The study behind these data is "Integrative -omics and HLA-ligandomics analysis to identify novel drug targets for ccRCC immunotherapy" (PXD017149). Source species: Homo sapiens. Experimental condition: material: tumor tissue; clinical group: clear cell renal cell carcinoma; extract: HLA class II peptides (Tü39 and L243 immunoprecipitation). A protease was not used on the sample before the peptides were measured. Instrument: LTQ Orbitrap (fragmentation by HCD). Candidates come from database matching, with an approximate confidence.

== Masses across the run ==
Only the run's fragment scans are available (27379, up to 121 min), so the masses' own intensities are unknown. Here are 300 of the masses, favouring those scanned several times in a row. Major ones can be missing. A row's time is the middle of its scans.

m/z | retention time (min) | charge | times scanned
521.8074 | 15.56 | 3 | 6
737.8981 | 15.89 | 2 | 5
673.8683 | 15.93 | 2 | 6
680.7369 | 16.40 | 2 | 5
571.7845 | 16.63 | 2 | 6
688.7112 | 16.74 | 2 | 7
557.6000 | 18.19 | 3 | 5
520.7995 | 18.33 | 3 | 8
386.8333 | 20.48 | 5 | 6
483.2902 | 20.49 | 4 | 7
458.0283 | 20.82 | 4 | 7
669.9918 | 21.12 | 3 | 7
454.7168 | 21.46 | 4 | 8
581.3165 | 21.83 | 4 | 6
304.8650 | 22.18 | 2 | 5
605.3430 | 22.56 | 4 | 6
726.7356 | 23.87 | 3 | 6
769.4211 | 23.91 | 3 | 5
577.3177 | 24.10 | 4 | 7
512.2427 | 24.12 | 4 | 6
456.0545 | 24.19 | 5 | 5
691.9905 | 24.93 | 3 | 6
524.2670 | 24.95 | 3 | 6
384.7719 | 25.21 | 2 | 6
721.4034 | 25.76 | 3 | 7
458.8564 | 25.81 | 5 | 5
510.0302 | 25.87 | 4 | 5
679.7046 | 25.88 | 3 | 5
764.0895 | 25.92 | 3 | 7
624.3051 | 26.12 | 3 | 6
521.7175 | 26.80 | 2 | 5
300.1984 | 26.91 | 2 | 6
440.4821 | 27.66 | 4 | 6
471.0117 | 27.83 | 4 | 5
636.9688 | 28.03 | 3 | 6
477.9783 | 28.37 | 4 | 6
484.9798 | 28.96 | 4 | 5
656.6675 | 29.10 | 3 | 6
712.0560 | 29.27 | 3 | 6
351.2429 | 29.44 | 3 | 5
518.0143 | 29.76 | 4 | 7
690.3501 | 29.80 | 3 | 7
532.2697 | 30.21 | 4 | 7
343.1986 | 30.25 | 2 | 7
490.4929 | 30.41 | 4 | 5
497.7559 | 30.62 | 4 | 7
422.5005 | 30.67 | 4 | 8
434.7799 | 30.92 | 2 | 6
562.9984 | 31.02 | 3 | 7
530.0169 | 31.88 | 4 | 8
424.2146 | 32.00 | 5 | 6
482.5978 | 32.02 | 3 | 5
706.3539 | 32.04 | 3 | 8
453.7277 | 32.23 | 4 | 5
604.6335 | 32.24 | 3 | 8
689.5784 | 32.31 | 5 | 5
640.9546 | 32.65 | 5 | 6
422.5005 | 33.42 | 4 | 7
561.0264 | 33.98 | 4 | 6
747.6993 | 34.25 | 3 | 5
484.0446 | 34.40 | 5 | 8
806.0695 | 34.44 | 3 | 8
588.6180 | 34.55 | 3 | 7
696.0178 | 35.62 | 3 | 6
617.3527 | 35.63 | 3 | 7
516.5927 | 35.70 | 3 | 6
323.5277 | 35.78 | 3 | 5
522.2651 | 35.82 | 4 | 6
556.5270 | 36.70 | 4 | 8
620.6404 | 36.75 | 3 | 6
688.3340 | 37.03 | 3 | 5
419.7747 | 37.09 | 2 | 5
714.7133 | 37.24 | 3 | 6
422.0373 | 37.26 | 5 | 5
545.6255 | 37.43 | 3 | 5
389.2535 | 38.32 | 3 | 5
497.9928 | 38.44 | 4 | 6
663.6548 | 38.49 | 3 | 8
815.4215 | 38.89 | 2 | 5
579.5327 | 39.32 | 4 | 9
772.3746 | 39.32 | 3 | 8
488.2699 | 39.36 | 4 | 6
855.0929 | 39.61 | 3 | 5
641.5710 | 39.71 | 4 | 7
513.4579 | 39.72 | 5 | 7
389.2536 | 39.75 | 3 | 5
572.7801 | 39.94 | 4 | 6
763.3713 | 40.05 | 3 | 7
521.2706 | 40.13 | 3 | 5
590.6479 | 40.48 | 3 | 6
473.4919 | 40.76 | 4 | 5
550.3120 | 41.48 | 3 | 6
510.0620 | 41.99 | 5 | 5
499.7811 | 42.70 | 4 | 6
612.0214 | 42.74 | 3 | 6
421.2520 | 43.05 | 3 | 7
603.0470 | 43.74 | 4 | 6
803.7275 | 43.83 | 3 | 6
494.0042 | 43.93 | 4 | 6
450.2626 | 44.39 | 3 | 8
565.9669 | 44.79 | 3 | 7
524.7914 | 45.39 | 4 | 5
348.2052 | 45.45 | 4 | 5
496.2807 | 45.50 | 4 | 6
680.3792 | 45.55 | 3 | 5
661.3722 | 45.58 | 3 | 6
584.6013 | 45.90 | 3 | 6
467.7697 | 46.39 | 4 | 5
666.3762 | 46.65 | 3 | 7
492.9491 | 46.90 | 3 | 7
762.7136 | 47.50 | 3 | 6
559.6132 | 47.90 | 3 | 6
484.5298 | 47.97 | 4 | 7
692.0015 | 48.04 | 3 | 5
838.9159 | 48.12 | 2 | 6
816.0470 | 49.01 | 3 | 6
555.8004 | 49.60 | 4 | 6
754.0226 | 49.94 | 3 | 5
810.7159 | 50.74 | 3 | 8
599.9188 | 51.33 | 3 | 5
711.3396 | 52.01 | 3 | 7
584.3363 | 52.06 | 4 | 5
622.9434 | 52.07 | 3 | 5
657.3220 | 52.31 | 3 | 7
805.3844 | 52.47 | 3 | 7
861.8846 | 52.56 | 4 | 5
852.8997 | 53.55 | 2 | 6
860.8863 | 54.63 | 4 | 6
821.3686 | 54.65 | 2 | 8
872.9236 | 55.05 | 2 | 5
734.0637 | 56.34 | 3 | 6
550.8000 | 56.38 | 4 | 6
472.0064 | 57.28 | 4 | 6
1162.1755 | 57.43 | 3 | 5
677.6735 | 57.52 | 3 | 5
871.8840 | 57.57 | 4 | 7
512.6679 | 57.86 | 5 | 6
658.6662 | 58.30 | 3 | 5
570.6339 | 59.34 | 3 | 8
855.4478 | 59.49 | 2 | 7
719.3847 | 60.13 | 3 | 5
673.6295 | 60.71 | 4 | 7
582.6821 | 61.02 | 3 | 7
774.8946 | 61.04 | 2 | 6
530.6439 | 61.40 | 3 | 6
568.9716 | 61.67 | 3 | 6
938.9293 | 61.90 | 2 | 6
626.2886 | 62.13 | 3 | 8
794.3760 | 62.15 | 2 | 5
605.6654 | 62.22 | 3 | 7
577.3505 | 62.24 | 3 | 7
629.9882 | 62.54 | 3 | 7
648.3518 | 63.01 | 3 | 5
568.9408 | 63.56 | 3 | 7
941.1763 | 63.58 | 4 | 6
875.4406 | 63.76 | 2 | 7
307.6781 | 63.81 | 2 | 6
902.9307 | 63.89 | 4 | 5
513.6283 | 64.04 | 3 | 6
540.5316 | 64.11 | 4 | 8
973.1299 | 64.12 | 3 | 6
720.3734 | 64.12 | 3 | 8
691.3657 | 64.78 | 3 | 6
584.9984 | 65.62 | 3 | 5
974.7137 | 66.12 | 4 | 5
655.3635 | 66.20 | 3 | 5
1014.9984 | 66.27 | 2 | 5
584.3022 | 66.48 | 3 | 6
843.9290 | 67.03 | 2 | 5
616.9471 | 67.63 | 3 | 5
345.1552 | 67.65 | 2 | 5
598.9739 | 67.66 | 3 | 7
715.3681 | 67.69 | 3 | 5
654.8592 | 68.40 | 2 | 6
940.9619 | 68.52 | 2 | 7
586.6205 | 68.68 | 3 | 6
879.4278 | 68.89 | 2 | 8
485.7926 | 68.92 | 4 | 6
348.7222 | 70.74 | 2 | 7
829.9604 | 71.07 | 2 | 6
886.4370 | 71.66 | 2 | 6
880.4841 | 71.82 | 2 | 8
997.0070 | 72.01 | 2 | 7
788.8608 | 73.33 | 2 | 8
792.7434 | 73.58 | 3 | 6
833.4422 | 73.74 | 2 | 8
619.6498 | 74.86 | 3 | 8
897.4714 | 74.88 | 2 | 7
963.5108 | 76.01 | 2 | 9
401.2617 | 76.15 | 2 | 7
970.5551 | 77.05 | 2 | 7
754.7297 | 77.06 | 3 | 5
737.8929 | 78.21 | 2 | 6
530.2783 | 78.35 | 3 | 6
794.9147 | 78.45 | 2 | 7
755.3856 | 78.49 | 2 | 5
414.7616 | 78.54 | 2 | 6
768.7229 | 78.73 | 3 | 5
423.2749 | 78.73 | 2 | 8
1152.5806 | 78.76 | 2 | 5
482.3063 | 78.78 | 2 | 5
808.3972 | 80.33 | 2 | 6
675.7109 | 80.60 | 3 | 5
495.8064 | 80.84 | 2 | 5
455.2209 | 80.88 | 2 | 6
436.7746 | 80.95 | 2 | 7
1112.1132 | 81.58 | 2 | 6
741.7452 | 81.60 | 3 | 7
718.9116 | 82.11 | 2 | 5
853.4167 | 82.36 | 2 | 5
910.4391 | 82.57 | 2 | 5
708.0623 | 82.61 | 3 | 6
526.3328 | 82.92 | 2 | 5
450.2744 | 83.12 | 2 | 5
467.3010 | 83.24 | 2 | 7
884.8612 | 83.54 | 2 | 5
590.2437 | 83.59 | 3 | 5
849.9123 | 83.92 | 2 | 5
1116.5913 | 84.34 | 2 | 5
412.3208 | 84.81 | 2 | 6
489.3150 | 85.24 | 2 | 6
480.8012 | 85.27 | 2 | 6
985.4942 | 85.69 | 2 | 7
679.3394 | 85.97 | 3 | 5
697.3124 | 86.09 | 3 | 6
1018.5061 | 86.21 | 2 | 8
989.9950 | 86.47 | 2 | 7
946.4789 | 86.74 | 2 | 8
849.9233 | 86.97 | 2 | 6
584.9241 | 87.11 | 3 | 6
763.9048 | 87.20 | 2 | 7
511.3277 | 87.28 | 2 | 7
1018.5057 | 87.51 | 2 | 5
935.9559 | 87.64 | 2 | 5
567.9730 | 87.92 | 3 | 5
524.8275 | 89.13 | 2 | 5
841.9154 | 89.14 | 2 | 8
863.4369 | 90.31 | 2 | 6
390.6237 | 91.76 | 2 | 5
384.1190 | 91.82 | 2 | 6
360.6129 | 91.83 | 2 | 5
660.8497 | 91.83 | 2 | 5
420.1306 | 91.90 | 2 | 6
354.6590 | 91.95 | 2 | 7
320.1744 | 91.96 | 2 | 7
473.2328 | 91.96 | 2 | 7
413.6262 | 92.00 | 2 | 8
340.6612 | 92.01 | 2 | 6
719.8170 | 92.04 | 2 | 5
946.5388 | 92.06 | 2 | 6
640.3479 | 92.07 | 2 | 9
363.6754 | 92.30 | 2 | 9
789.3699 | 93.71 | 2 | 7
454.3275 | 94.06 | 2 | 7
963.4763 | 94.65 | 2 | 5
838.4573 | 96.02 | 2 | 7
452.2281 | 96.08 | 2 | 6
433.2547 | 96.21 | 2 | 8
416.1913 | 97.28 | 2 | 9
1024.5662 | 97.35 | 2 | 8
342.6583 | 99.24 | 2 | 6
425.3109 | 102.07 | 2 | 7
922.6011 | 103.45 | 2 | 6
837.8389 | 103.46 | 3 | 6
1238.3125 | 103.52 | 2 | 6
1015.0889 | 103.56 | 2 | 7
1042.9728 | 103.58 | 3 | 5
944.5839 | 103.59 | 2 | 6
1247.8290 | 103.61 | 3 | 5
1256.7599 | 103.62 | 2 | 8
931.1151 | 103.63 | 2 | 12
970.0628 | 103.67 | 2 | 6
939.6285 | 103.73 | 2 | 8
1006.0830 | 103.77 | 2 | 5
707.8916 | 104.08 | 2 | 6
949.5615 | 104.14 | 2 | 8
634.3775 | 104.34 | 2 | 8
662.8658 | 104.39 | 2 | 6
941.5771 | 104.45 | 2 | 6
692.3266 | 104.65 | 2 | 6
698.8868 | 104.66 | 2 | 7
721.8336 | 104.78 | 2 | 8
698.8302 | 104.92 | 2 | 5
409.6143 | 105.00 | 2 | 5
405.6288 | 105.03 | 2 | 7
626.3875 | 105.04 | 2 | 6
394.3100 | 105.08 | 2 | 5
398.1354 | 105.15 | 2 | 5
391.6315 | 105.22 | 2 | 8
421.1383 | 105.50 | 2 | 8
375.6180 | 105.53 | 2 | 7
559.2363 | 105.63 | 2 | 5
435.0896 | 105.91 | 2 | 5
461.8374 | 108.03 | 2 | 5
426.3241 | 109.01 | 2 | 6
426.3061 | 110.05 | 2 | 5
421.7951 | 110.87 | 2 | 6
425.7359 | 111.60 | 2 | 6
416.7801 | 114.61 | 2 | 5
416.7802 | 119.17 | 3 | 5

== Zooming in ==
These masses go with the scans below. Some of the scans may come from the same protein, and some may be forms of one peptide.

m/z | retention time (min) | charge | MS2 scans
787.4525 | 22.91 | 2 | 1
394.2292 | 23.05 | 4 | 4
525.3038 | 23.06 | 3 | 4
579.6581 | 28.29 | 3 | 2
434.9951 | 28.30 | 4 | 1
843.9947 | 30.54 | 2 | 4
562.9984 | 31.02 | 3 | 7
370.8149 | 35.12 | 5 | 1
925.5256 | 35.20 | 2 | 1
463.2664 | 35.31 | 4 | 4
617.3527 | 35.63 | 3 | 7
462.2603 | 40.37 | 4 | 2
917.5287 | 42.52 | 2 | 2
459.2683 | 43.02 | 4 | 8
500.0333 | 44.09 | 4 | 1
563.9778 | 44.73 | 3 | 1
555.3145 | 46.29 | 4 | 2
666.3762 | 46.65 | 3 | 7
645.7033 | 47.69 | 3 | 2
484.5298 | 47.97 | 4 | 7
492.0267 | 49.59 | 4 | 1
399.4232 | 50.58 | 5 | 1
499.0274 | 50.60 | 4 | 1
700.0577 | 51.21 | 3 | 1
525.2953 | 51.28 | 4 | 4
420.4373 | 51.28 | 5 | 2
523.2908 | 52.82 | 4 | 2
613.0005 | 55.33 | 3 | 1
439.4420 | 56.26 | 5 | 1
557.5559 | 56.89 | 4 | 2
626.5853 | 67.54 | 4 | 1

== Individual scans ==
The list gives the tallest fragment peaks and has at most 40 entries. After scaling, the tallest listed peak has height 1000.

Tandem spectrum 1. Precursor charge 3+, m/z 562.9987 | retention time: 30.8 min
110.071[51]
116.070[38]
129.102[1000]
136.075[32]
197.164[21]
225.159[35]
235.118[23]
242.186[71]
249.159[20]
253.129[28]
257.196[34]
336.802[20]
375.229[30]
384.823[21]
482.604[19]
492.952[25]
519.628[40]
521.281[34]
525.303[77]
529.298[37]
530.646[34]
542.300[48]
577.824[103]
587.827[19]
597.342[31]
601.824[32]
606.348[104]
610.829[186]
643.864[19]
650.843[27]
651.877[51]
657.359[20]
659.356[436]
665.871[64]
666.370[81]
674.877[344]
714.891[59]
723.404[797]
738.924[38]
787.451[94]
Best hit: LKKYLYEIARRHP
Probability correct: 99%
Next best: none in contention
Peak annotations:
723.404 y11++
659.356 y10++
577.824 y9++
787.451 y12++
525.303 y12+++
242.186 b2
714.891 y11-NH3++
110.071 imm(H)
116.070 y1
225.159 b2-NH3
257.196 int. KK
521.281 y8++
136.075 imm(Y)
375.229 y6++
253.129 y2
650.843 y10-NH3++
235.118 y2-H2O
482.604 y11+++

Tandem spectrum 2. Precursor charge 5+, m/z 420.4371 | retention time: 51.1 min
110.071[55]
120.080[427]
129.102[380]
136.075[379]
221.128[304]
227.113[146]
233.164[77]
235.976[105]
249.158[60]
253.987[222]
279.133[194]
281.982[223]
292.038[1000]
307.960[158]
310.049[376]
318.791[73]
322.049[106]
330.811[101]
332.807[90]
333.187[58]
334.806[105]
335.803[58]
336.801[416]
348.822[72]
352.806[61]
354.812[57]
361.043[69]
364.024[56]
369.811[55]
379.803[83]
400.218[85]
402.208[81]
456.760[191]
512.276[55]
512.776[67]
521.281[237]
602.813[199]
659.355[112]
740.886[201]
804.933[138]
Best hit: TFLKKYLYEIARRHPY
Probability correct: 99%
Next best: none in contention
Peak annotations:
120.080 imm(F)
136.075 imm(Y)
221.128 a2
521.281 y8++
740.886 y11++
602.813 y9++
279.133 y2
456.760 y7++
804.933 y12++
659.355 y10++
400.218 y6++
402.208 y9+++
512.776 y8-H2O++ isotope
512.276 y8-H2O++
110.071 imm(H)

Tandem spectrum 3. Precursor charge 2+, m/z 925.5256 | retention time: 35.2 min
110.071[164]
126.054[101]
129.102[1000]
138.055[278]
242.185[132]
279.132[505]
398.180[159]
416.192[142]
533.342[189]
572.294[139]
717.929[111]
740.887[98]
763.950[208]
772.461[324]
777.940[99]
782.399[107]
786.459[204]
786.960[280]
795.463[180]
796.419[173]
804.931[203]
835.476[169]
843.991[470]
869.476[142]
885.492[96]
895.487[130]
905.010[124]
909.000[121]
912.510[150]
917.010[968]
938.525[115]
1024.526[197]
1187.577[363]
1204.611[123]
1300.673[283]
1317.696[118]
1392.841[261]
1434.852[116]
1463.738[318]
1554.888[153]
Compared with scan 1, the neutral mass is about 163.06 Da heavier. Recurring here: scan 1's b2. Moved by the same mass, divided by the ion's charge: scan 1's y1 to 279.132 (y2 here), y2 to 416.192 (y3 here), y10++ to 740.887 (y11++ here), y11++ to 804.931 (y12++ here).
Best hit: LKKYLYEIARRHPY
Probability correct: 95%
Next best: none in contention
Peak annotations:
917.010 precursor-NH3++
279.132 y2
1187.577 y9-NH3
1463.738 y11-NH3
1300.673 y10-NH3
786.960 b12++ isotope
786.459 b12++
804.931 y12++
1024.526 y8-NH3
533.342 b4
796.419 y12-NH3++
110.071 imm(H)
398.180 y3-H2O
1554.888 b12-NH3
912.510 y7
416.192 y3
572.294 y4
242.185 b2
895.487 y7-NH3
1204.611 y9
1317.696 y10
1434.852 b11
938.525 b7
717.929 b11++
782.399 y6-NH3
777.940 b12-NH3++
740.887 y11++

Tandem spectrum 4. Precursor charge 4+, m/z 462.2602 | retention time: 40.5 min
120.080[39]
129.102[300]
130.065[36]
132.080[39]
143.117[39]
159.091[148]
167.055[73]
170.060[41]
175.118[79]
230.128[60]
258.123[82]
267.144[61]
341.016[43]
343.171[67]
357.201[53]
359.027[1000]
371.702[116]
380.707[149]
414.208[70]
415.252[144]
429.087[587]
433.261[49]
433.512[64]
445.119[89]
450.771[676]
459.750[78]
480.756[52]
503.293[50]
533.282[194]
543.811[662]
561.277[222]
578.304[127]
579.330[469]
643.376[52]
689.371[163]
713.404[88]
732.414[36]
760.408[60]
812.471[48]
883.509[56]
Best hit: GERAFKAWAVARLSQR
Probability correct: 99%
Next best: none in contention
Peak annotations:
450.771 y8++
543.811 y9++
579.330 y10++
561.277 b5
533.282 a5
689.371 b6
380.707 b7++
159.091 imm(W)
415.252 y7++
371.702 b7-H2O++
713.404 y6-NH3
258.123 int. AW
175.118 y1
414.208 b4
343.171 b3
230.128 int. AW-CO
760.408 b7
883.509 y8-NH3
357.201 y6-NH3++
643.376 y11++
503.293 y4
812.471 y7-NH3
120.080 imm(F)
732.414 a7

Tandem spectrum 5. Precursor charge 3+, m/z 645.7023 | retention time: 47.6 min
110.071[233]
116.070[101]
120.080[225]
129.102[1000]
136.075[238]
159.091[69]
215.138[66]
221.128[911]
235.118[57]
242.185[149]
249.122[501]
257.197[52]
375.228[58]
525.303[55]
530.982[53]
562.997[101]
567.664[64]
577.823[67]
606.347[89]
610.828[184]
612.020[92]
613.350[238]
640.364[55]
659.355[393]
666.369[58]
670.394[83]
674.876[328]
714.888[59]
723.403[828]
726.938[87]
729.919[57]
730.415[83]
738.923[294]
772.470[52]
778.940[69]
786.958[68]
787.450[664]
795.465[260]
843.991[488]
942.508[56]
Compared with scan 2, the neutral mass is about 163.06 Da lighter. Shifted by that mass, divided by the ion's charge: scan 2's y2 to 116.070 (y1 here), y7++ to 375.228 (y6++ here), y10++ to 577.823 (y9++ here), y11++ to 659.355 (y10++ here), y12++ to 723.403 (y11++ here).
Best hit: TFLKKYLYEIARRHP
Probability correct: 99%
Next best: none in contention
Peak annotations:
221.128 a2
723.403 y11++
787.450 y12++
249.122 b2
843.991 y13++
659.355 y10++
136.075 imm(Y)
110.071 imm(H)
120.080 imm(F)
242.185 int. LK
562.997 y13+++
116.070 y1
612.020 y14+++
778.940 y12-NH3++
577.823 y9++
714.888 y11-NH3++
375.228 y6++
235.118 y2-H2O
525.303 y12+++
257.197 int. KK

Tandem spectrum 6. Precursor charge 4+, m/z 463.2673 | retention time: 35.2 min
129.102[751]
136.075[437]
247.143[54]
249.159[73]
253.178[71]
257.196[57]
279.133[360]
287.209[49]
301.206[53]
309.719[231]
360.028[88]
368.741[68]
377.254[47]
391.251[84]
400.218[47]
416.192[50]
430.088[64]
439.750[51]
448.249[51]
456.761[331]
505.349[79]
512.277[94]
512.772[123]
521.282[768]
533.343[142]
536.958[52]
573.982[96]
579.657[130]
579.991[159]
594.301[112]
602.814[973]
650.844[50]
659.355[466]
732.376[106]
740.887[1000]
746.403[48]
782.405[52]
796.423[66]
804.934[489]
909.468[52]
The same neutral mass as scan 3, at another charge and at about the same time. The peaks in common include that scan's b4, y2, y3, y11++ and y12++.
Best hit: LKKYLYEIARRHPY
Probability correct: 99%
Next best: none in contention
Peak annotations:
740.887 y11++
602.814 y9++
521.282 y8++
804.934 y12++
659.355 y10++
136.075 imm(Y)
279.133 y2
456.761 y7++
579.991 y13+++ isotope
533.343 b4
579.657 y13+++
512.772 y8-NH3++
594.301 y9-NH3++
732.376 y11-NH3++
512.277 y8-H2O++
505.349 a4
796.423 y12-NH3++
257.196 int. KK
536.958 y12+++
782.405 y6-NH3
448.249 y7-NH3++
416.192 y3
650.844 y10-NH3++
400.218 y6++

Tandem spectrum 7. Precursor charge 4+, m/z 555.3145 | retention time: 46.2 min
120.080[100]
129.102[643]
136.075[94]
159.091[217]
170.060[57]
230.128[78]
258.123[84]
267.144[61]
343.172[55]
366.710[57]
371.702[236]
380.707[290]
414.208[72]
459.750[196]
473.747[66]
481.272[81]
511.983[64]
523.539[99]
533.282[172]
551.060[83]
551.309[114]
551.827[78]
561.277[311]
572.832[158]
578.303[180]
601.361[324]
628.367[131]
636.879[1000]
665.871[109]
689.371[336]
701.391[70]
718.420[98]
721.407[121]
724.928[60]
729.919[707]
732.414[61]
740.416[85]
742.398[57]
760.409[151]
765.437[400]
Against scan 4, this peptide measures about 372.22 Da heavier. The peaks in common include that scan's b3, b4, b5, b6, b7 and b7++. Moved by the same mass, divided by the ion's charge: scan 4's y7++ to 601.361 (y10++ here), y8++ to 636.879 (y11++ here), y9++ to 729.919 (y12++ here), y10++ to 765.437 (y13++ here).
Best hit: GERAFKAWAVARLSQRFPK
Probability correct: 90%
Next best: none in contention
Peak annotations:
636.879 y11++
729.919 y12++
129.102 y1-H2O
765.437 y13++
689.371 b6
601.361 y10++
561.277 b5
380.707 b7++
371.702 b7-H2O++
159.091 imm(W)
533.282 a5
760.409 b7
628.367 y11-NH3++
721.407 y12-NH3++
551.309 precursor-NH3++++ isotope
120.080 imm(F)
258.123 int. AW
551.060 precursor-NH3++++
230.128 int. AW-CO
551.827 y9++
414.208 b4
473.747 b8++
732.414 a7
742.398 b7-H2O
343.172 b3

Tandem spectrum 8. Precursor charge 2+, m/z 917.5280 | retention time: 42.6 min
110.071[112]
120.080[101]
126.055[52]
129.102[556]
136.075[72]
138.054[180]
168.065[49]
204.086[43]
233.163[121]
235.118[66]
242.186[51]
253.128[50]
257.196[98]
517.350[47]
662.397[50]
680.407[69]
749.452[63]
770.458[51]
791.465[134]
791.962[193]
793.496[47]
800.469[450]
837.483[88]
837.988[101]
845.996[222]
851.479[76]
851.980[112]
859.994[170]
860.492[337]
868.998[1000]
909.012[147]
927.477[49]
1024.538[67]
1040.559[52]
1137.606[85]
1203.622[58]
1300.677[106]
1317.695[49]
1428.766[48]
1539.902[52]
Best hit: FLKKYLYEIARRHP
Probability correct: 90%
Next best: none in contention
Peak annotations:
860.492 b13++ isotope
791.962 b12++ isotope
859.994 b13++
909.012 precursor-NH3++
791.465 b12++
233.163 a2
110.071 imm(H)
851.980 b13-NH3++ isotope
1300.677 y10-NH3
120.080 imm(F)
1137.606 y9-NH3
851.479 b13-NH3++
136.075 imm(Y)
680.407 b5
1024.538 y8-NH3
235.118 y2-H2O
749.452 y6
253.128 y2
662.397 b5-H2O
1317.695 y10
1428.766 y11-NH3
793.496 b6
517.350 b4

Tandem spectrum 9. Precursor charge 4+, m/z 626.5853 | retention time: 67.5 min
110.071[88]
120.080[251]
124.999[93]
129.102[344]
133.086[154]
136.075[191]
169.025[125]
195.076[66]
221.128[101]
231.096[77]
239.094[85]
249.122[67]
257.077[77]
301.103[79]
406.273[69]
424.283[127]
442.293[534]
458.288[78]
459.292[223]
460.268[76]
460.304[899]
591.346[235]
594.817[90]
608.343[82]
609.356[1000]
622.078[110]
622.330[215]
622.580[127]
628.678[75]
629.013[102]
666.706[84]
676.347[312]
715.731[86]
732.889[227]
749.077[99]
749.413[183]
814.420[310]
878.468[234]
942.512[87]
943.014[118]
Best hit: EETFLKKYLYEIARRHPYF
Probability correct: 90%
Next best: none in contention
Peak annotations:
676.347 y10++
814.420 y12++
120.080 imm(F)
878.468 y13++
732.889 y11++
622.330 precursor-NH3++++
136.075 imm(Y)
749.413 y17+++ isotope
622.580 precursor-NH3++++ isotope
943.014 y14++ isotope
622.078 precursor-H2O++++
629.013 y14+++ isotope
749.077 y17+++
594.817 y9++
110.071 imm(H)
942.512 y14++
231.096 a2
628.678 y14+++

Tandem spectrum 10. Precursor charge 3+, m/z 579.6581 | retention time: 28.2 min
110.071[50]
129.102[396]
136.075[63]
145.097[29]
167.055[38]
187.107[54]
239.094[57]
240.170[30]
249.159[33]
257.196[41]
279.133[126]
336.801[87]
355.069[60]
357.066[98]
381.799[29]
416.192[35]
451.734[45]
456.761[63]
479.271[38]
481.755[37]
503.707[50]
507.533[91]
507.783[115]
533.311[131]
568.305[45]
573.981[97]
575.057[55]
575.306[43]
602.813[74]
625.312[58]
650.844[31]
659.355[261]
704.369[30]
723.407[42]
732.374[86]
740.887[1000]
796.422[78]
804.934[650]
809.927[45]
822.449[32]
Relative to scan 3, the neutral mass is about 113.08 Da lighter. The peaks in common include scan 3's y2, y3, y11++ and y12++.
Best hit: KKYLYEIARRHPY
Probability correct: 99%
Next best: none in contention
Peak annotations:
740.887 y11++
804.934 y12++
129.102 b2++
659.355 y10++
279.133 y2
573.981 precursor-NH3+++
732.374 y11-NH3++
796.422 y12-NH3++
602.813 y9++
136.075 imm(Y)
456.761 y7++
110.071 imm(H)
257.196 b2
416.192 y3
650.844 y10-NH3++
240.170 b2-NH3

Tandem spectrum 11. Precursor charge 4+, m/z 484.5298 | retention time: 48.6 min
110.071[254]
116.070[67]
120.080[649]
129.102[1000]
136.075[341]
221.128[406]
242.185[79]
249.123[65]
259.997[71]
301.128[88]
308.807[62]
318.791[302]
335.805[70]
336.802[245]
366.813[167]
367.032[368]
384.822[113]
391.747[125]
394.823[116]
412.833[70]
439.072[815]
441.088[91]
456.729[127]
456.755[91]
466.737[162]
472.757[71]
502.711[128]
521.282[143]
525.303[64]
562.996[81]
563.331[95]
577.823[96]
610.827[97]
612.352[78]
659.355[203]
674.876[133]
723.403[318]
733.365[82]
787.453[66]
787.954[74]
The same neutral mass as scan 5, at another charge. Recurring here: scan 5's b2, y1, y9++, y10++, y11++, y12++, y12+++ and y13+++.
Best hit: TFLKKYLYEIARRHP
Probability correct: 99%
Next best: none in contention
Peak annotations:
120.080 imm(F)
221.128 a2
136.075 imm(Y)
723.403 y11++
110.071 imm(H)
659.355 y10++
521.282 y8++
577.823 y9++
563.331 y13+++ isotope
562.996 y13+++
787.954 y12++ isotope
116.070 y1
787.453 y12++
249.123 b2
525.303 y12+++

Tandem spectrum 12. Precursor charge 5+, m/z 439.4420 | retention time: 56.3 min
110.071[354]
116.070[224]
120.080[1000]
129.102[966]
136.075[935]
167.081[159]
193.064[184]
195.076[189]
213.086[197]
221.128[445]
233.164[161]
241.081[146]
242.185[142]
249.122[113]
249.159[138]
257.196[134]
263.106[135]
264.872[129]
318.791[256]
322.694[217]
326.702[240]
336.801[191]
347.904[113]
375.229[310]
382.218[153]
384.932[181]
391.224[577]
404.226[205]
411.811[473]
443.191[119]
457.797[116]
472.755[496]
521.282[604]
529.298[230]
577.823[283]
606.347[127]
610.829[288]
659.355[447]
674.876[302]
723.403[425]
Relative to scan 11, the neutral mass is about 258.08 Da heavier. Shared peaks include that scan's y1, y8++, y9++, y10++ and y11++.
Best hit: EETFLKKYLYEIARRHP
Probability correct: 90%
Next best: none in contention
Peak annotations:
120.080 imm(F)
136.075 imm(Y)
521.282 y8++
659.355 y10++
723.403 y11++
110.071 imm(H)
375.229 y6++
577.823 y9++
116.070 y1
241.081 b2-H2O

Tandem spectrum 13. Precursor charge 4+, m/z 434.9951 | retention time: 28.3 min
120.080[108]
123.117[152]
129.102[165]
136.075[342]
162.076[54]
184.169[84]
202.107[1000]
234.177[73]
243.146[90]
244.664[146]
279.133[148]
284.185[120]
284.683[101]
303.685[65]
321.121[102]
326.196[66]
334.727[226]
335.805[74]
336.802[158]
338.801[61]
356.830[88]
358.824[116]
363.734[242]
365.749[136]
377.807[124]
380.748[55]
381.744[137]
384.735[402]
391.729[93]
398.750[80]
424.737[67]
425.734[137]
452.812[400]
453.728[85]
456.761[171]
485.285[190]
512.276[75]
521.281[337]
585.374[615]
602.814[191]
Same neutral mass as scan 10, in a different charge state and at about the same time. The peaks in common include scan 10's b2++, y2, y7++ and y9++.
Best hit: KKYLYEIARRHPY
Probability correct: 90%
Next best: none in contention
Peak annotations:
136.075 imm(Y)
521.281 y8++
602.814 y9++
456.761 y7++
129.102 b2++
279.133 y2
512.276 y8-H2O++

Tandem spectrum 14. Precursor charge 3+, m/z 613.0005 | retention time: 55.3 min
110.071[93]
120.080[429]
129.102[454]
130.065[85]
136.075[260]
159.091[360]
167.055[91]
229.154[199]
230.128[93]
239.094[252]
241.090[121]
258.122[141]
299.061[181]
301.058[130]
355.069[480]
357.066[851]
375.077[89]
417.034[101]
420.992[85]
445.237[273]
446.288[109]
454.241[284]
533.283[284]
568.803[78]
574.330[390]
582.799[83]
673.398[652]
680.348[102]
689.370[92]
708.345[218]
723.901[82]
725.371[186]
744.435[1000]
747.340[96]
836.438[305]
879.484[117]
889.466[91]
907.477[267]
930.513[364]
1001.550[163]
Best hit: FGERAFKAWAVARLSQ
Probability correct: 90%
Next best: none in contention
Peak annotations:
744.435 y7
673.398 y6
120.080 imm(F)
574.330 y5
930.513 y8
159.091 imm(W)
836.438 b7
454.241 b8++
533.283 int. FKAW
445.237 b8-H2O++
907.477 b8
708.345 b6
1001.550 y9
258.122 int. AW
879.484 a8
680.348 a6
230.128 int. AW-CO
889.466 b8-H2O
582.799 b10++

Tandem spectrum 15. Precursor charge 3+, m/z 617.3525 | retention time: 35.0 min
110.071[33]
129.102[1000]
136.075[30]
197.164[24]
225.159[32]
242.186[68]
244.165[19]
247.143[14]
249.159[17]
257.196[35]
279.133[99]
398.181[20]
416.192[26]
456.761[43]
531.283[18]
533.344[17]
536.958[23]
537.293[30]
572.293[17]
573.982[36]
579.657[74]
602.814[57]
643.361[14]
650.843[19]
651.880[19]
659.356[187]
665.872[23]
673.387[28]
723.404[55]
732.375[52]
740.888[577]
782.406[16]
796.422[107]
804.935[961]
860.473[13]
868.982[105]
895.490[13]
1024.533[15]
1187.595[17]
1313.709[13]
Same neutral mass as scan 3, in a different charge state and at about the same time. Recurring here: scan 3's b2, b4, y2, y3, y4, y11++ and y12++.
Best hit: LKKYLYEIARRHPY
Probability correct: 99%
Next best: none in contention
Peak annotations:
804.935 y12++
740.888 y11++
659.356 y10++
796.422 y12-NH3++
868.982 y13++
279.133 y2
579.657 y13+++
242.186 b2
602.814 y9++
732.375 y11-NH3++
456.761 y7++
257.196 int. KK
110.071 imm(H)
225.159 b2-NH3
136.075 imm(Y)
537.293 y12+++ isotope
416.192 y3
536.958 y12+++
398.181 y3-H2O
650.843 y10-NH3++
533.344 b4
1187.595 y9-NH3
572.293 y4
782.406 y6-NH3
1024.533 y8-NH3
860.473 y13-NH3++
895.490 y7-NH3

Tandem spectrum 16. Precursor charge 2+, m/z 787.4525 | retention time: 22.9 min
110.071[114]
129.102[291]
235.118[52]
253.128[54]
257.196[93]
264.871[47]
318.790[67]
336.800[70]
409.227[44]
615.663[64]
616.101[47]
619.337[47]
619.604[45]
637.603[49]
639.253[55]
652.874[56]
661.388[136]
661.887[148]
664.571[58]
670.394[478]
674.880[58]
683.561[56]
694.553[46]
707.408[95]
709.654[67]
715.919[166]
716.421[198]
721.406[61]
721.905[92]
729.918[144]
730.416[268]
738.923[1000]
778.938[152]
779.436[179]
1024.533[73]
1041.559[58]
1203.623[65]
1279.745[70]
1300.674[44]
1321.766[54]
Against scan 8, this peptide measures about 260.15 Da lighter. Shared peaks include that scan's y2. Moved by the same mass, divided by the ion's charge: scan 8's b4 to 257.196 (b2 here), b12++ to 661.388 (b10++ here), b13++ to 729.918 (b11++ here).
Best hit: KKYLYEIARRHP
Probability correct: 90%
Next best: none in contention
Peak annotations:
779.436 precursor-NH3++ isotope
778.938 precursor-NH3++
661.887 b10++ isotope
729.918 b11++
661.388 b10++
110.071 imm(H)
257.196 b2
721.905 b11-NH3++ isotope
1024.533 y8-NH3
721.406 b11-NH3++
1041.559 y8
652.874 b10-NH3++
253.128 y2
1321.766 b10
235.118 y2-H2O
619.337 y5-NH3
409.227 y3
1300.674 y10-NH3

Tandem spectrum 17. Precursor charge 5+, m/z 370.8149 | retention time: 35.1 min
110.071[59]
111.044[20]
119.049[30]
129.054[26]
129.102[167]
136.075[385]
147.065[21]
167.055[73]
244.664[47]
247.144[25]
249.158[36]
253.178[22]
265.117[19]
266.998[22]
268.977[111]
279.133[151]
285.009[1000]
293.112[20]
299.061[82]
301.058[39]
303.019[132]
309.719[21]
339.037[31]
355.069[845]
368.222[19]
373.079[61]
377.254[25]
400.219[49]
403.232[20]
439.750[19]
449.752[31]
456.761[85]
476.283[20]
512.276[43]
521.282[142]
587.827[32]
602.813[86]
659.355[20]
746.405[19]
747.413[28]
Same neutral mass as scan 6, in a different charge state and at about the same time. Shared peaks include scan 6's y2, y6++, y7++, y8++, y9++ and y10++.
Best hit: LKKYLYEIARRHPY
Probability correct: 90%
Next best: none in contention
Peak annotations:
136.075 imm(Y)
279.133 y2
521.282 y8++
602.813 y9++
456.761 y7++
110.071 imm(H)
400.219 y6++
512.276 y8-H2O++
659.355 y10++

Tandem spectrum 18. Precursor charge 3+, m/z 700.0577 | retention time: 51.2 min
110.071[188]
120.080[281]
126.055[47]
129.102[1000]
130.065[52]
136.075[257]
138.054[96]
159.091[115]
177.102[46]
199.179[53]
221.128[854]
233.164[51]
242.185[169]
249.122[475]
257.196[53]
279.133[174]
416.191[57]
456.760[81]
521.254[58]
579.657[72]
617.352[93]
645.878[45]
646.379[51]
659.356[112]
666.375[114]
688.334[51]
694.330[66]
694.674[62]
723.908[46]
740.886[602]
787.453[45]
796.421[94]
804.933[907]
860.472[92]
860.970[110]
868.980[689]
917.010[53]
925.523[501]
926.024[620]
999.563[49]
Same neutral mass as scan 2, at another charge and at about the same time. Recurring here: scan 2's y2, y7++, y10++, y11++ and y12++.
Best hit: TFLKKYLYEIARRHPY
Probability correct: 99%
Next best: none in contention
Peak annotations:
804.933 y12++
221.128 a2
868.980 y13++
926.024 y14++ isotope
740.886 y11++
925.523 y14++
249.122 b2
120.080 imm(F)
136.075 imm(Y)
110.071 imm(H)
279.133 y2
242.185 int. LK
666.375 y15+++
659.356 y10++
860.970 y13-NH3++ isotope
796.421 y12-NH3++
617.352 y14+++
860.472 y13-NH3++
456.760 y7++
579.657 y13+++
416.191 y3
917.010 y14-NH3++
257.196 int. KK

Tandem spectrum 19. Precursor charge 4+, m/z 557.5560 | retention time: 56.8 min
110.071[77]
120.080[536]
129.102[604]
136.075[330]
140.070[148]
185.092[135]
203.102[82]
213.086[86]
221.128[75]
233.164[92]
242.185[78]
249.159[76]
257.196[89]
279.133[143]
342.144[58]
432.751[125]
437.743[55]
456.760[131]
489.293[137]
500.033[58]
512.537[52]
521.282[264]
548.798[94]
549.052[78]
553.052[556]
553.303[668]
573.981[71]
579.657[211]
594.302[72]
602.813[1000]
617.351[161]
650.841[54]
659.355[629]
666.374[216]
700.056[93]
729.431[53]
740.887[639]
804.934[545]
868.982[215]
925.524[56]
Relative to scan 18, this peptide measures about 129.04 Da heavier. Recurring here: that scan's y10++, y11++, y12++, y13++, y13+++, y14++, y14+++ and y15+++.
Best hit: ETFLKKYLYEIARRHPY
Probability correct: 99%
Next best: none in contention
Peak annotations:
602.813 y9++
553.303 precursor-NH3++++
740.887 y11++
659.355 y10++
553.052 precursor-H2O++++
804.934 y12++
120.080 imm(F)
136.075 imm(Y)
521.282 y8++
666.374 y15+++
868.982 y13++
579.657 y13+++
617.351 y14+++
279.133 y2
456.760 y7++
700.056 y16+++
257.196 int. KK
213.086 b2-H2O
203.102 a2
242.185 int. LK
110.071 imm(H)
594.302 y9-NH3++
500.033 y15++++
925.524 y14++
650.841 y10-NH3++
729.431 b6-H2O

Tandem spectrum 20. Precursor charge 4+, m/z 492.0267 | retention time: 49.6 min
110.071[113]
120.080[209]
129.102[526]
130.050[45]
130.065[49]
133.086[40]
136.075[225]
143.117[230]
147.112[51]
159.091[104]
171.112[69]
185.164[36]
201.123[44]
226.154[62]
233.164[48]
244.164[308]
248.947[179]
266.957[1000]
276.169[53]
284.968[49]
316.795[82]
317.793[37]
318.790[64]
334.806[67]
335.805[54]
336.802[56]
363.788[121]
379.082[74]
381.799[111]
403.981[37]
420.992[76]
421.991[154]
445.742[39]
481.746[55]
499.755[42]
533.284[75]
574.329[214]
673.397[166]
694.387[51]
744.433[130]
Relative to scan 14, this peptide measures about 128.10 Da heavier. Shared peaks include that scan's y5, y6 and y7.
Best hit: KFGERAFKAWAVARLSQ
Probability correct: 90%
Next best: none in contention
Peak annotations:
574.329 y5
120.080 imm(F)
673.397 y6
744.433 y7
159.091 imm(W)
276.169 b2
130.050 y1-NH3

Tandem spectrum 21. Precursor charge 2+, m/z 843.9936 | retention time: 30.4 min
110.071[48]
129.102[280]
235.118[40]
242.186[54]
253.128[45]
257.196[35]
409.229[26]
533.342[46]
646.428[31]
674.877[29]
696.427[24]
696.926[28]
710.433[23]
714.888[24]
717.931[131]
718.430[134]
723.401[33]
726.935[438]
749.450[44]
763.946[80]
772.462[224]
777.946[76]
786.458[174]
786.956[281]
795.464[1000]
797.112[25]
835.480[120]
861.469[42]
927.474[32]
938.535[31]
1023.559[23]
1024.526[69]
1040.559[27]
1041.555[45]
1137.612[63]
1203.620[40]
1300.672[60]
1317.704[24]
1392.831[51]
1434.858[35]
Same neutral mass as scan 1, in a different charge state and at about the same time. Recurring here: that scan's b2, y2 and y11++.
Best hit: LKKYLYEIARRHP
Probability correct: 98%
Next best: none in contention
Peak annotations:
786.956 b12++ isotope
786.458 b12++
718.430 b11++ isotope
717.931 b11++
835.480 precursor-NH3++
777.946 b12-NH3++
1024.526 y8-NH3
1137.612 y9-NH3
1300.672 y10-NH3
242.186 b2
110.071 imm(H)
533.342 b4
1041.555 y8
253.128 y2
749.450 y6
861.469 y7-NH3
235.118 y2-H2O
1434.858 b11
723.401 y11++
938.535 b7
646.428 b5
409.229 y3
714.888 y11-NH3++
1317.704 y10

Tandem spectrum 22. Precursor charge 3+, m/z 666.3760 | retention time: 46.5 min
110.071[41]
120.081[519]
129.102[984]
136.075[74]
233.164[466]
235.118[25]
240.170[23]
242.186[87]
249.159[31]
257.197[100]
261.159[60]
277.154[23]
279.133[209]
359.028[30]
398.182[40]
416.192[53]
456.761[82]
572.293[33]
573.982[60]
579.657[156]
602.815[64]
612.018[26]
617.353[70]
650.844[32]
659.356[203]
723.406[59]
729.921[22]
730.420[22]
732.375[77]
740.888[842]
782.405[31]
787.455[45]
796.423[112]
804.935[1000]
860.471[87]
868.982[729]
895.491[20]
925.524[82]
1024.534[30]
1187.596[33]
Against scan 2, this peptide measures about 101.04 Da lighter. Shared peaks include that scan's y2, y7++, y9++, y10++, y11++ and y12++.
Best hit: FLKKYLYEIARRHPY
Probability correct: 99%
Next best: none in contention
Peak annotations:
804.935 y12++
740.888 y11++
868.982 y13++
120.081 imm(F)
233.164 a2
279.133 y2
659.356 y10++
579.657 y13+++
796.423 y12-NH3++
257.197 int. KK
242.186 int. LK
860.471 y13-NH3++
925.524 y14++
456.761 y7++
732.375 y11-NH3++
136.075 imm(Y)
617.353 y14+++
602.815 y9++
261.159 b2
416.192 y3
110.071 imm(H)
398.182 y3-H2O
572.293 y4
1187.596 y9-NH3
650.844 y10-NH3++
782.405 y6-NH3
249.159 int. YL-CO
1024.534 y8-NH3
235.118 int. HP
277.154 int. YL
895.491 y7-NH3

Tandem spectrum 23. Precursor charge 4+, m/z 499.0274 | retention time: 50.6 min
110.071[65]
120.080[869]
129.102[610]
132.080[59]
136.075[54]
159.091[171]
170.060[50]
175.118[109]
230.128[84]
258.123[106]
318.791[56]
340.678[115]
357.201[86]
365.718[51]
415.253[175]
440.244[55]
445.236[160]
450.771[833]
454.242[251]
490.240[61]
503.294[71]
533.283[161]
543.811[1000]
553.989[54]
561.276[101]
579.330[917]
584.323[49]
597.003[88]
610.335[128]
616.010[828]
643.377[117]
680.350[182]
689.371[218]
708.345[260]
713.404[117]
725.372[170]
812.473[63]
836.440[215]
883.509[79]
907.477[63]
Relative to scan 4, the neutral mass is about 147.07 Da heavier. Shared peaks include scan 4's y1, y4, y7++, y8++, y9++, y10++ and y11++. Moved by the same mass: scan 4's b3 to 490.240 (b4 here), b4 to 561.276 (b5 here), b5 to 708.345 (b6 here), b6 to 836.440 (b7 here), b7 to 907.477 (b8 here).
Best hit: FGERAFKAWAVARLSQR
Probability correct: 99%
Next best: none in contention
Peak annotations:
543.811 y9++
579.330 y10++
120.080 imm(F)
450.771 y8++
616.010 y16+++
708.345 b6
454.242 b8++
836.440 b7
680.350 a6
415.253 y7++
159.091 imm(W)
533.283 a5
445.236 b8-H2O++
713.404 y6-NH3
643.377 y11++
175.118 y1
258.123 int. AW
561.276 b5
597.003 y15+++
230.128 int. AW-CO
883.509 y8-NH3
503.294 y4
812.473 y7-NH3
907.477 b8
490.240 b4
553.989 y14+++
365.718 y6++

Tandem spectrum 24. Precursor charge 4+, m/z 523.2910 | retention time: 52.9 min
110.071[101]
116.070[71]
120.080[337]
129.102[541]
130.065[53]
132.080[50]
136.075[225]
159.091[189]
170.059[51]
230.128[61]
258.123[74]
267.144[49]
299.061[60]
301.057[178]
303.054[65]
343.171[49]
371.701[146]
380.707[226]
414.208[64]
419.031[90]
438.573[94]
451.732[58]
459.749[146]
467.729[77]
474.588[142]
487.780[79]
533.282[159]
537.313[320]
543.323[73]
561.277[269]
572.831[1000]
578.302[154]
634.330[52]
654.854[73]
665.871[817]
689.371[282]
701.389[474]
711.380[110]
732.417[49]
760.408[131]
Relative to scan 7, the neutral mass is about 128.09 Da lighter. Recurring here: that scan's b3, b4, b5, b6, b7 and b7++. Moved by the same mass, divided by the ion's charge: that scan's y9++ to 487.780 (y8++ here), y10++ to 537.313 (y9++ here), y11++ to 572.831 (y10++ here), y12++ to 665.871 (y11++ here), y13++ to 701.389 (y12++ here).
Best hit: GERAFKAWAVARLSQRFP
Probability correct: 99%
Next best: none in contention
Peak annotations:
572.831 y10++
665.871 y11++
701.389 y12++
120.080 imm(F)
537.313 y9++
689.371 b6
561.277 b5
380.707 b7++
159.091 imm(W)
533.282 a5
371.701 b7-H2O++
760.408 b7
487.780 y8++
258.123 int. AW
116.070 y1
414.208 b4
230.128 int. AW-CO
634.330 y5
343.171 b3
732.417 a7

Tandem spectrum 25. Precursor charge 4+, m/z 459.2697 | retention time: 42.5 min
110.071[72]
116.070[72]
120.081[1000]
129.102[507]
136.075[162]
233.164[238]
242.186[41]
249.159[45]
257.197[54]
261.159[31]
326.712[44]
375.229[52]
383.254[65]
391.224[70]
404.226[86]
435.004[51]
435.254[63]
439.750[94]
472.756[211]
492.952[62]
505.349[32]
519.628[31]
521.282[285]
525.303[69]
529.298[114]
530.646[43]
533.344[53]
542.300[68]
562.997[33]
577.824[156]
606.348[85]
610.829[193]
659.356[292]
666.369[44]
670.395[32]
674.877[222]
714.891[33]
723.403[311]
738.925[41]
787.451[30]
Relative to scan 5, the neutral mass is about 101.04 Da lighter. Shared peaks include scan 5's y1, y6++, y9++, y10++, y11++, y12++, y12+++ and y13+++.
Best hit: FLKKYLYEIARRHP
Probability correct: 99%
Next best: none in contention
Peak annotations:
120.081 imm(F)
723.403 y11++
659.356 y10++
521.282 y8++
233.164 a2
136.075 imm(Y)
577.824 y9++
439.750 y7++
110.071 imm(H)
116.070 y1
525.303 y12+++
257.197 int. KK
533.344 int. LKKY
375.229 y6++
242.186 int. LK
562.997 y13+++
714.891 y11-NH3++
261.159 b2
787.451 y12++

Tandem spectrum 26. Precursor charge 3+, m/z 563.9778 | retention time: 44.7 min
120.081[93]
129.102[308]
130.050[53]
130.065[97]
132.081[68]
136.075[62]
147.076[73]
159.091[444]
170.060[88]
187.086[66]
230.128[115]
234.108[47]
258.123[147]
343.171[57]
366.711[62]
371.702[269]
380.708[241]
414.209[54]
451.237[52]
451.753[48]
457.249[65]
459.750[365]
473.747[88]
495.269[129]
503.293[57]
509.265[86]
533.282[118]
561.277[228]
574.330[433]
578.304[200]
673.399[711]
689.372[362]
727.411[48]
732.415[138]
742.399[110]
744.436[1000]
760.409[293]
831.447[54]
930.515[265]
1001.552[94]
Against scan 14, the neutral mass is about 147.07 Da lighter. Recurring here: scan 14's y5, y6, y7, y8 and y9. Moved by the same mass, divided by the ion's charge: scan 14's b6 to 561.277 (b5 here), b7 to 689.372 (b6 here), b8 to 760.409 (b7 here), b8++ to 380.708 (b7++ here), b10++ to 509.265 (b9++ here).
Best hit: GERAFKAWAVARLSQ
Probability correct: 99%
Next best: none in contention
Peak annotations:
744.436 y7
673.399 y6
159.091 imm(W)
574.330 y5
689.372 b6
760.409 b7
371.702 b7-H2O++
930.515 y8
380.708 b7++
561.277 b5
258.123 int. AW
732.415 a7
533.282 a5
230.128 int. AW-CO
742.399 b7-H2O
1001.552 y9
120.081 imm(F)
473.747 b8++
509.265 b9++
147.076 y1
457.249 y8-NH3++
343.171 b3
503.293 y4
414.209 b4
130.050 y1-NH3
727.411 y7-NH3
234.108 y2

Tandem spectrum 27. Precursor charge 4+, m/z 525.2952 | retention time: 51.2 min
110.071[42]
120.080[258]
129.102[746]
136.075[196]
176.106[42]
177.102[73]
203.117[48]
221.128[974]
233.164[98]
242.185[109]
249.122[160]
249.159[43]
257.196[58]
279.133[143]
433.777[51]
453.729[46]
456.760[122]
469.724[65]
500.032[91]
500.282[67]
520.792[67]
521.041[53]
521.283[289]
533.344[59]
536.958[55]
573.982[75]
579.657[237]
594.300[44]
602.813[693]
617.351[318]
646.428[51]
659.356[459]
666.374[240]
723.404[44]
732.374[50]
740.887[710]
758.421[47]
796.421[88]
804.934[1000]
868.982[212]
The same neutral mass as scan 18, in a different charge state and at about the same time. The peaks in common include scan 18's y7++, y10++, y11++, y12++, y13++, y13+++, y14+++ and y15+++.
Best hit: TFLKKYLYEIARRHPY
Probability correct: 99%
Next best: none in contention
Peak annotations:
804.934 y12++
221.128 a2
740.887 y11++
602.813 y9++
659.356 y10++
617.351 y14+++
521.283 y8++
120.080 imm(F)
666.374 y15+++
579.657 y13+++
868.982 y13++
136.075 imm(Y)
249.122 b2
279.133 y2
456.760 y7++
242.185 int. LK
500.032 y15++++
796.421 y12-NH3++
500.282 y15++++ isotope
520.792 precursor-H2O++++
533.344 int. LKKY
257.196 int. KK
536.958 y12+++
521.041 precursor-NH3++++
732.374 y11-NH3++
594.300 y9-NH3++
110.071 imm(H)

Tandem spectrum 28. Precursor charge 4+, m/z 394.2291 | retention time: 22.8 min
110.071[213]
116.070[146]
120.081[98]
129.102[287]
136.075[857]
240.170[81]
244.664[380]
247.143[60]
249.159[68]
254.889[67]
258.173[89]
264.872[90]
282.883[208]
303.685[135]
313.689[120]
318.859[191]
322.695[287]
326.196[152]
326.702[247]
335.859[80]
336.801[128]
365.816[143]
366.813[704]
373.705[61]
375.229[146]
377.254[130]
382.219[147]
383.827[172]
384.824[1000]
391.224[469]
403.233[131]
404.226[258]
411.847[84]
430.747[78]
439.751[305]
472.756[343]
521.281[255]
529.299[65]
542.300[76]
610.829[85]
Compared with scan 1, this peptide measures about 113.09 Da lighter. Shared peaks include scan 1's y1, y6++ and y8++.
Best hit: KKYLYEIARRHP
Probability correct: 90%
Next best: none in contention
Peak annotations:
136.075 imm(Y)
439.751 y7++
129.102 b2++
404.226 b6-H2O++
521.281 y8++
110.071 imm(H)
116.070 y1
375.229 y6++
403.233 b3-NH3
258.173 b4-H2O++
240.170 b2-NH3
430.747 y7-H2O++

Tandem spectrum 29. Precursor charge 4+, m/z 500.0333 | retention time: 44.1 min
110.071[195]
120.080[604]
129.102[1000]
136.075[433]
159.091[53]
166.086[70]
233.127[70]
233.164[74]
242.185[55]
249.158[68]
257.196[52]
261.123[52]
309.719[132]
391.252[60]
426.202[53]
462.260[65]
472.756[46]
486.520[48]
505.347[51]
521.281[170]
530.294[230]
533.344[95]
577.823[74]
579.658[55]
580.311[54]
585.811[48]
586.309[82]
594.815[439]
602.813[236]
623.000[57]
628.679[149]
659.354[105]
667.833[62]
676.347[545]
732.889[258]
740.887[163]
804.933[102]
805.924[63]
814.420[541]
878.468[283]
Relative to scan 6, this peptide measures about 147.06 Da heavier. Recurring here: that scan's b4. Moved by the same mass, divided by the ion's charge: that scan's y2 to 426.202 (y3 here), y7++ to 530.294 (y8++ here), y8++ to 594.815 (y9++ here), y9++ to 676.347 (y10++ here), y10++ to 732.889 (y11++ here).
Best hit: LKKYLYEIARRHPYF
Probability correct: 99%
Next best: none in contention
Peak annotations:
120.080 imm(F)
676.347 y10++
814.420 y12++
594.815 y9++
136.075 imm(Y)
878.468 y13++
732.889 y11++
530.294 y8++
110.071 imm(H)
628.679 y14+++
533.344 b4
166.086 y1
233.127 int. PY-CO
667.833 y10-NH3++
242.185 b2
426.202 y3
261.123 int. PY
257.196 int. KK
505.347 a4
585.811 y9-H2O++

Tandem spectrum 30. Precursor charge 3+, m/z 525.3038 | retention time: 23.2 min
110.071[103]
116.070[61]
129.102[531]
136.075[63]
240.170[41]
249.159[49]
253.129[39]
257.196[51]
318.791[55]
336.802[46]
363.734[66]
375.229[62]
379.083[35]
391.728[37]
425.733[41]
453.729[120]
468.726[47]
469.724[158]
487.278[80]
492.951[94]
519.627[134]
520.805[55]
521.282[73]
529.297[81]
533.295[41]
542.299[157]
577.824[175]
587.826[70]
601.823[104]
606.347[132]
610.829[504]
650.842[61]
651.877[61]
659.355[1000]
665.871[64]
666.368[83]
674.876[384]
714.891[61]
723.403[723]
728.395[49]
Same neutral mass as scan 28, at another charge and at about the same time. Recurring here: that scan's b2++, y1, y6++ and y8++.
Best hit: KKYLYEIARRHP
Probability correct: 99%
Next best: none in contention
Peak annotations:
659.355 y10++
723.403 y11++
129.102 b2++
577.824 y9++
519.627 precursor-NH3+++
110.071 imm(H)
521.282 y8++
136.075 imm(Y)
375.229 y6++
714.891 y11-NH3++
116.070 y1
650.842 y10-NH3++
257.196 b2
240.170 b2-NH3
253.129 y2

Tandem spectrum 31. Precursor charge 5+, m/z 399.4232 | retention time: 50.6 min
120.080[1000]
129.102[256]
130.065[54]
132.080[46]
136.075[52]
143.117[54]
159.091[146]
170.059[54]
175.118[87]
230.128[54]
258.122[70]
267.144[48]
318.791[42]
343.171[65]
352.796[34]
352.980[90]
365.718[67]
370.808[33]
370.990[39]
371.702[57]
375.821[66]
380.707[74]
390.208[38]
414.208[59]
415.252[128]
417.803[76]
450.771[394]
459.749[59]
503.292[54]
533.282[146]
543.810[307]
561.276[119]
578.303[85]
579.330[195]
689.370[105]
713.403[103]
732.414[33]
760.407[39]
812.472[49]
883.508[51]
Same neutral mass as scan 23, in a different charge state and at about the same time. Shared peaks include that scan's b5, y1, y4, y6++, y7++, y8++, y9++ and y10++.
Best hit: FGERAFKAWAVARLSQR
Probability correct: 99%
Next best: none in contention
Peak annotations:
120.080 imm(F)
450.771 y8++
543.810 y9++
579.330 y10++
159.091 imm(W)
533.282 a5
415.252 y7++
561.276 b5
713.403 y6-NH3
175.118 y1
258.122 int. AW
365.718 y6++
343.171 int. GER
414.208 int. GERA
230.128 int. AW-CO
503.292 y4
883.508 y8-NH3
812.472 y7-NH3
390.208 y3

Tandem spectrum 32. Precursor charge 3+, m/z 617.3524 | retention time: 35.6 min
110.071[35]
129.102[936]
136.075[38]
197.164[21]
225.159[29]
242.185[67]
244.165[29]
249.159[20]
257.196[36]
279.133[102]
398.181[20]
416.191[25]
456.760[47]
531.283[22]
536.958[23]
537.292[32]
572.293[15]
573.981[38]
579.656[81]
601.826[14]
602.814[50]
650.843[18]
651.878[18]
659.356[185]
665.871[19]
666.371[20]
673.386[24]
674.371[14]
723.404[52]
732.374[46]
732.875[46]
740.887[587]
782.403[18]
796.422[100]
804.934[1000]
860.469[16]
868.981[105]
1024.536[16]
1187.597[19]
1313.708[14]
The same precursor as scan 15. Recurring here: that scan's y7++, y9++, y10++, y11++, y12++, y12+++, y13++ and y13+++.
Best hit: LKKYLYEIARRHPY
Probability correct: 99%
Next best: none in contention
Peak annotations:
804.934 y12++
740.887 y11++
659.356 y10++
868.981 y13++
279.133 y2
796.422 y12-NH3++
579.656 y13+++
242.185 b2
602.814 y9++
456.760 y7++
732.875 y11-NH3++ isotope
732.374 y11-NH3++
136.075 imm(Y)
257.196 int. KK
110.071 imm(H)
537.292 y12+++ isotope
225.159 b2-NH3
416.191 y3
536.958 y12+++
398.181 y3-H2O
1187.597 y9-NH3
782.403 y6-NH3
650.843 y10-NH3++
1024.536 y8-NH3
860.469 y13-NH3++
572.293 y4

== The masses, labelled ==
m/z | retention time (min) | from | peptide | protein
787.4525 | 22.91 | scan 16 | KKYLYEIARRHP | ALB
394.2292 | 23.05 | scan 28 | KKYLYEIARRHP | ALB
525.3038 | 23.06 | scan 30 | KKYLYEIARRHP | ALB
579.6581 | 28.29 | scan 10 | KKYLYEIARRHPY | ALB
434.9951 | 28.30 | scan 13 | KKYLYEIARRHPY | ALB
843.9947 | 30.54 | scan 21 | LKKYLYEIARRHP | ALB
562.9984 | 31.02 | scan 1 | LKKYLYEIARRHP | ALB
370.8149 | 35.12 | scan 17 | LKKYLYEIARRHPY | ALB
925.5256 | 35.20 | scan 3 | LKKYLYEIARRHPY | ALB
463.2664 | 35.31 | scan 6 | LKKYLYEIARRHPY | ALB
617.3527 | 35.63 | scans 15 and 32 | LKKYLYEIARRHPY | ALB
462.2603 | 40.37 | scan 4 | GERAFKAWAVARLSQR | ALB
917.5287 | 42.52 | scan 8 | FLKKYLYEIARRHP | ALB
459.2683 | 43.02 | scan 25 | FLKKYLYEIARRHP | ALB
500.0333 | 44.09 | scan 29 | LKKYLYEIARRHPYF | ALB
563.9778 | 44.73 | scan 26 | GERAFKAWAVARLSQ | ALB
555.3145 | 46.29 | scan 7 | GERAFKAWAVARLSQRFPK | ALB
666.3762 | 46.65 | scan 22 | FLKKYLYEIARRHPY | ALB
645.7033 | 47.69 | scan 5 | TFLKKYLYEIARRHP | ALB
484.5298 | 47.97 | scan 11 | TFLKKYLYEIARRHP | ALB
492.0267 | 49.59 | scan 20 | KFGERAFKAWAVARLSQ | ALB
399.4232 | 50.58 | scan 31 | FGERAFKAWAVARLSQR | ALB
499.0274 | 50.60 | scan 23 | FGERAFKAWAVARLSQR | ALB
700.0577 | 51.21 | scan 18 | TFLKKYLYEIARRHPY | ALB
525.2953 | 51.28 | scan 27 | TFLKKYLYEIARRHPY | ALB
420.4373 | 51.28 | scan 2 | TFLKKYLYEIARRHPY | ALB
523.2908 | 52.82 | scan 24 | GERAFKAWAVARLSQRFP | ALB
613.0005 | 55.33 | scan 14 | FGERAFKAWAVARLSQ | ALB
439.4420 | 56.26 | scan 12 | EETFLKKYLYEIARRHP | ALB
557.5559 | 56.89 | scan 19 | ETFLKKYLYEIARRHPY | ALB
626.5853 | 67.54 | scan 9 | EETFLKKYLYEIARRHPYF | ALB

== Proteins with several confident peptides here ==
- Scans 1, 2, 3, 4, 5, 6, 7, 8, 9, 10, 11, 12, 13, 14, 15, 16, 17, 18, 19, 20, 21, 22, 23, 24, 25, 26, 27, 28, 29, 30, 31 and 32: 19 peptides of Albumin (ALB, P02768). These scans cover residues 155-173 and 229-249 of its 609 residues.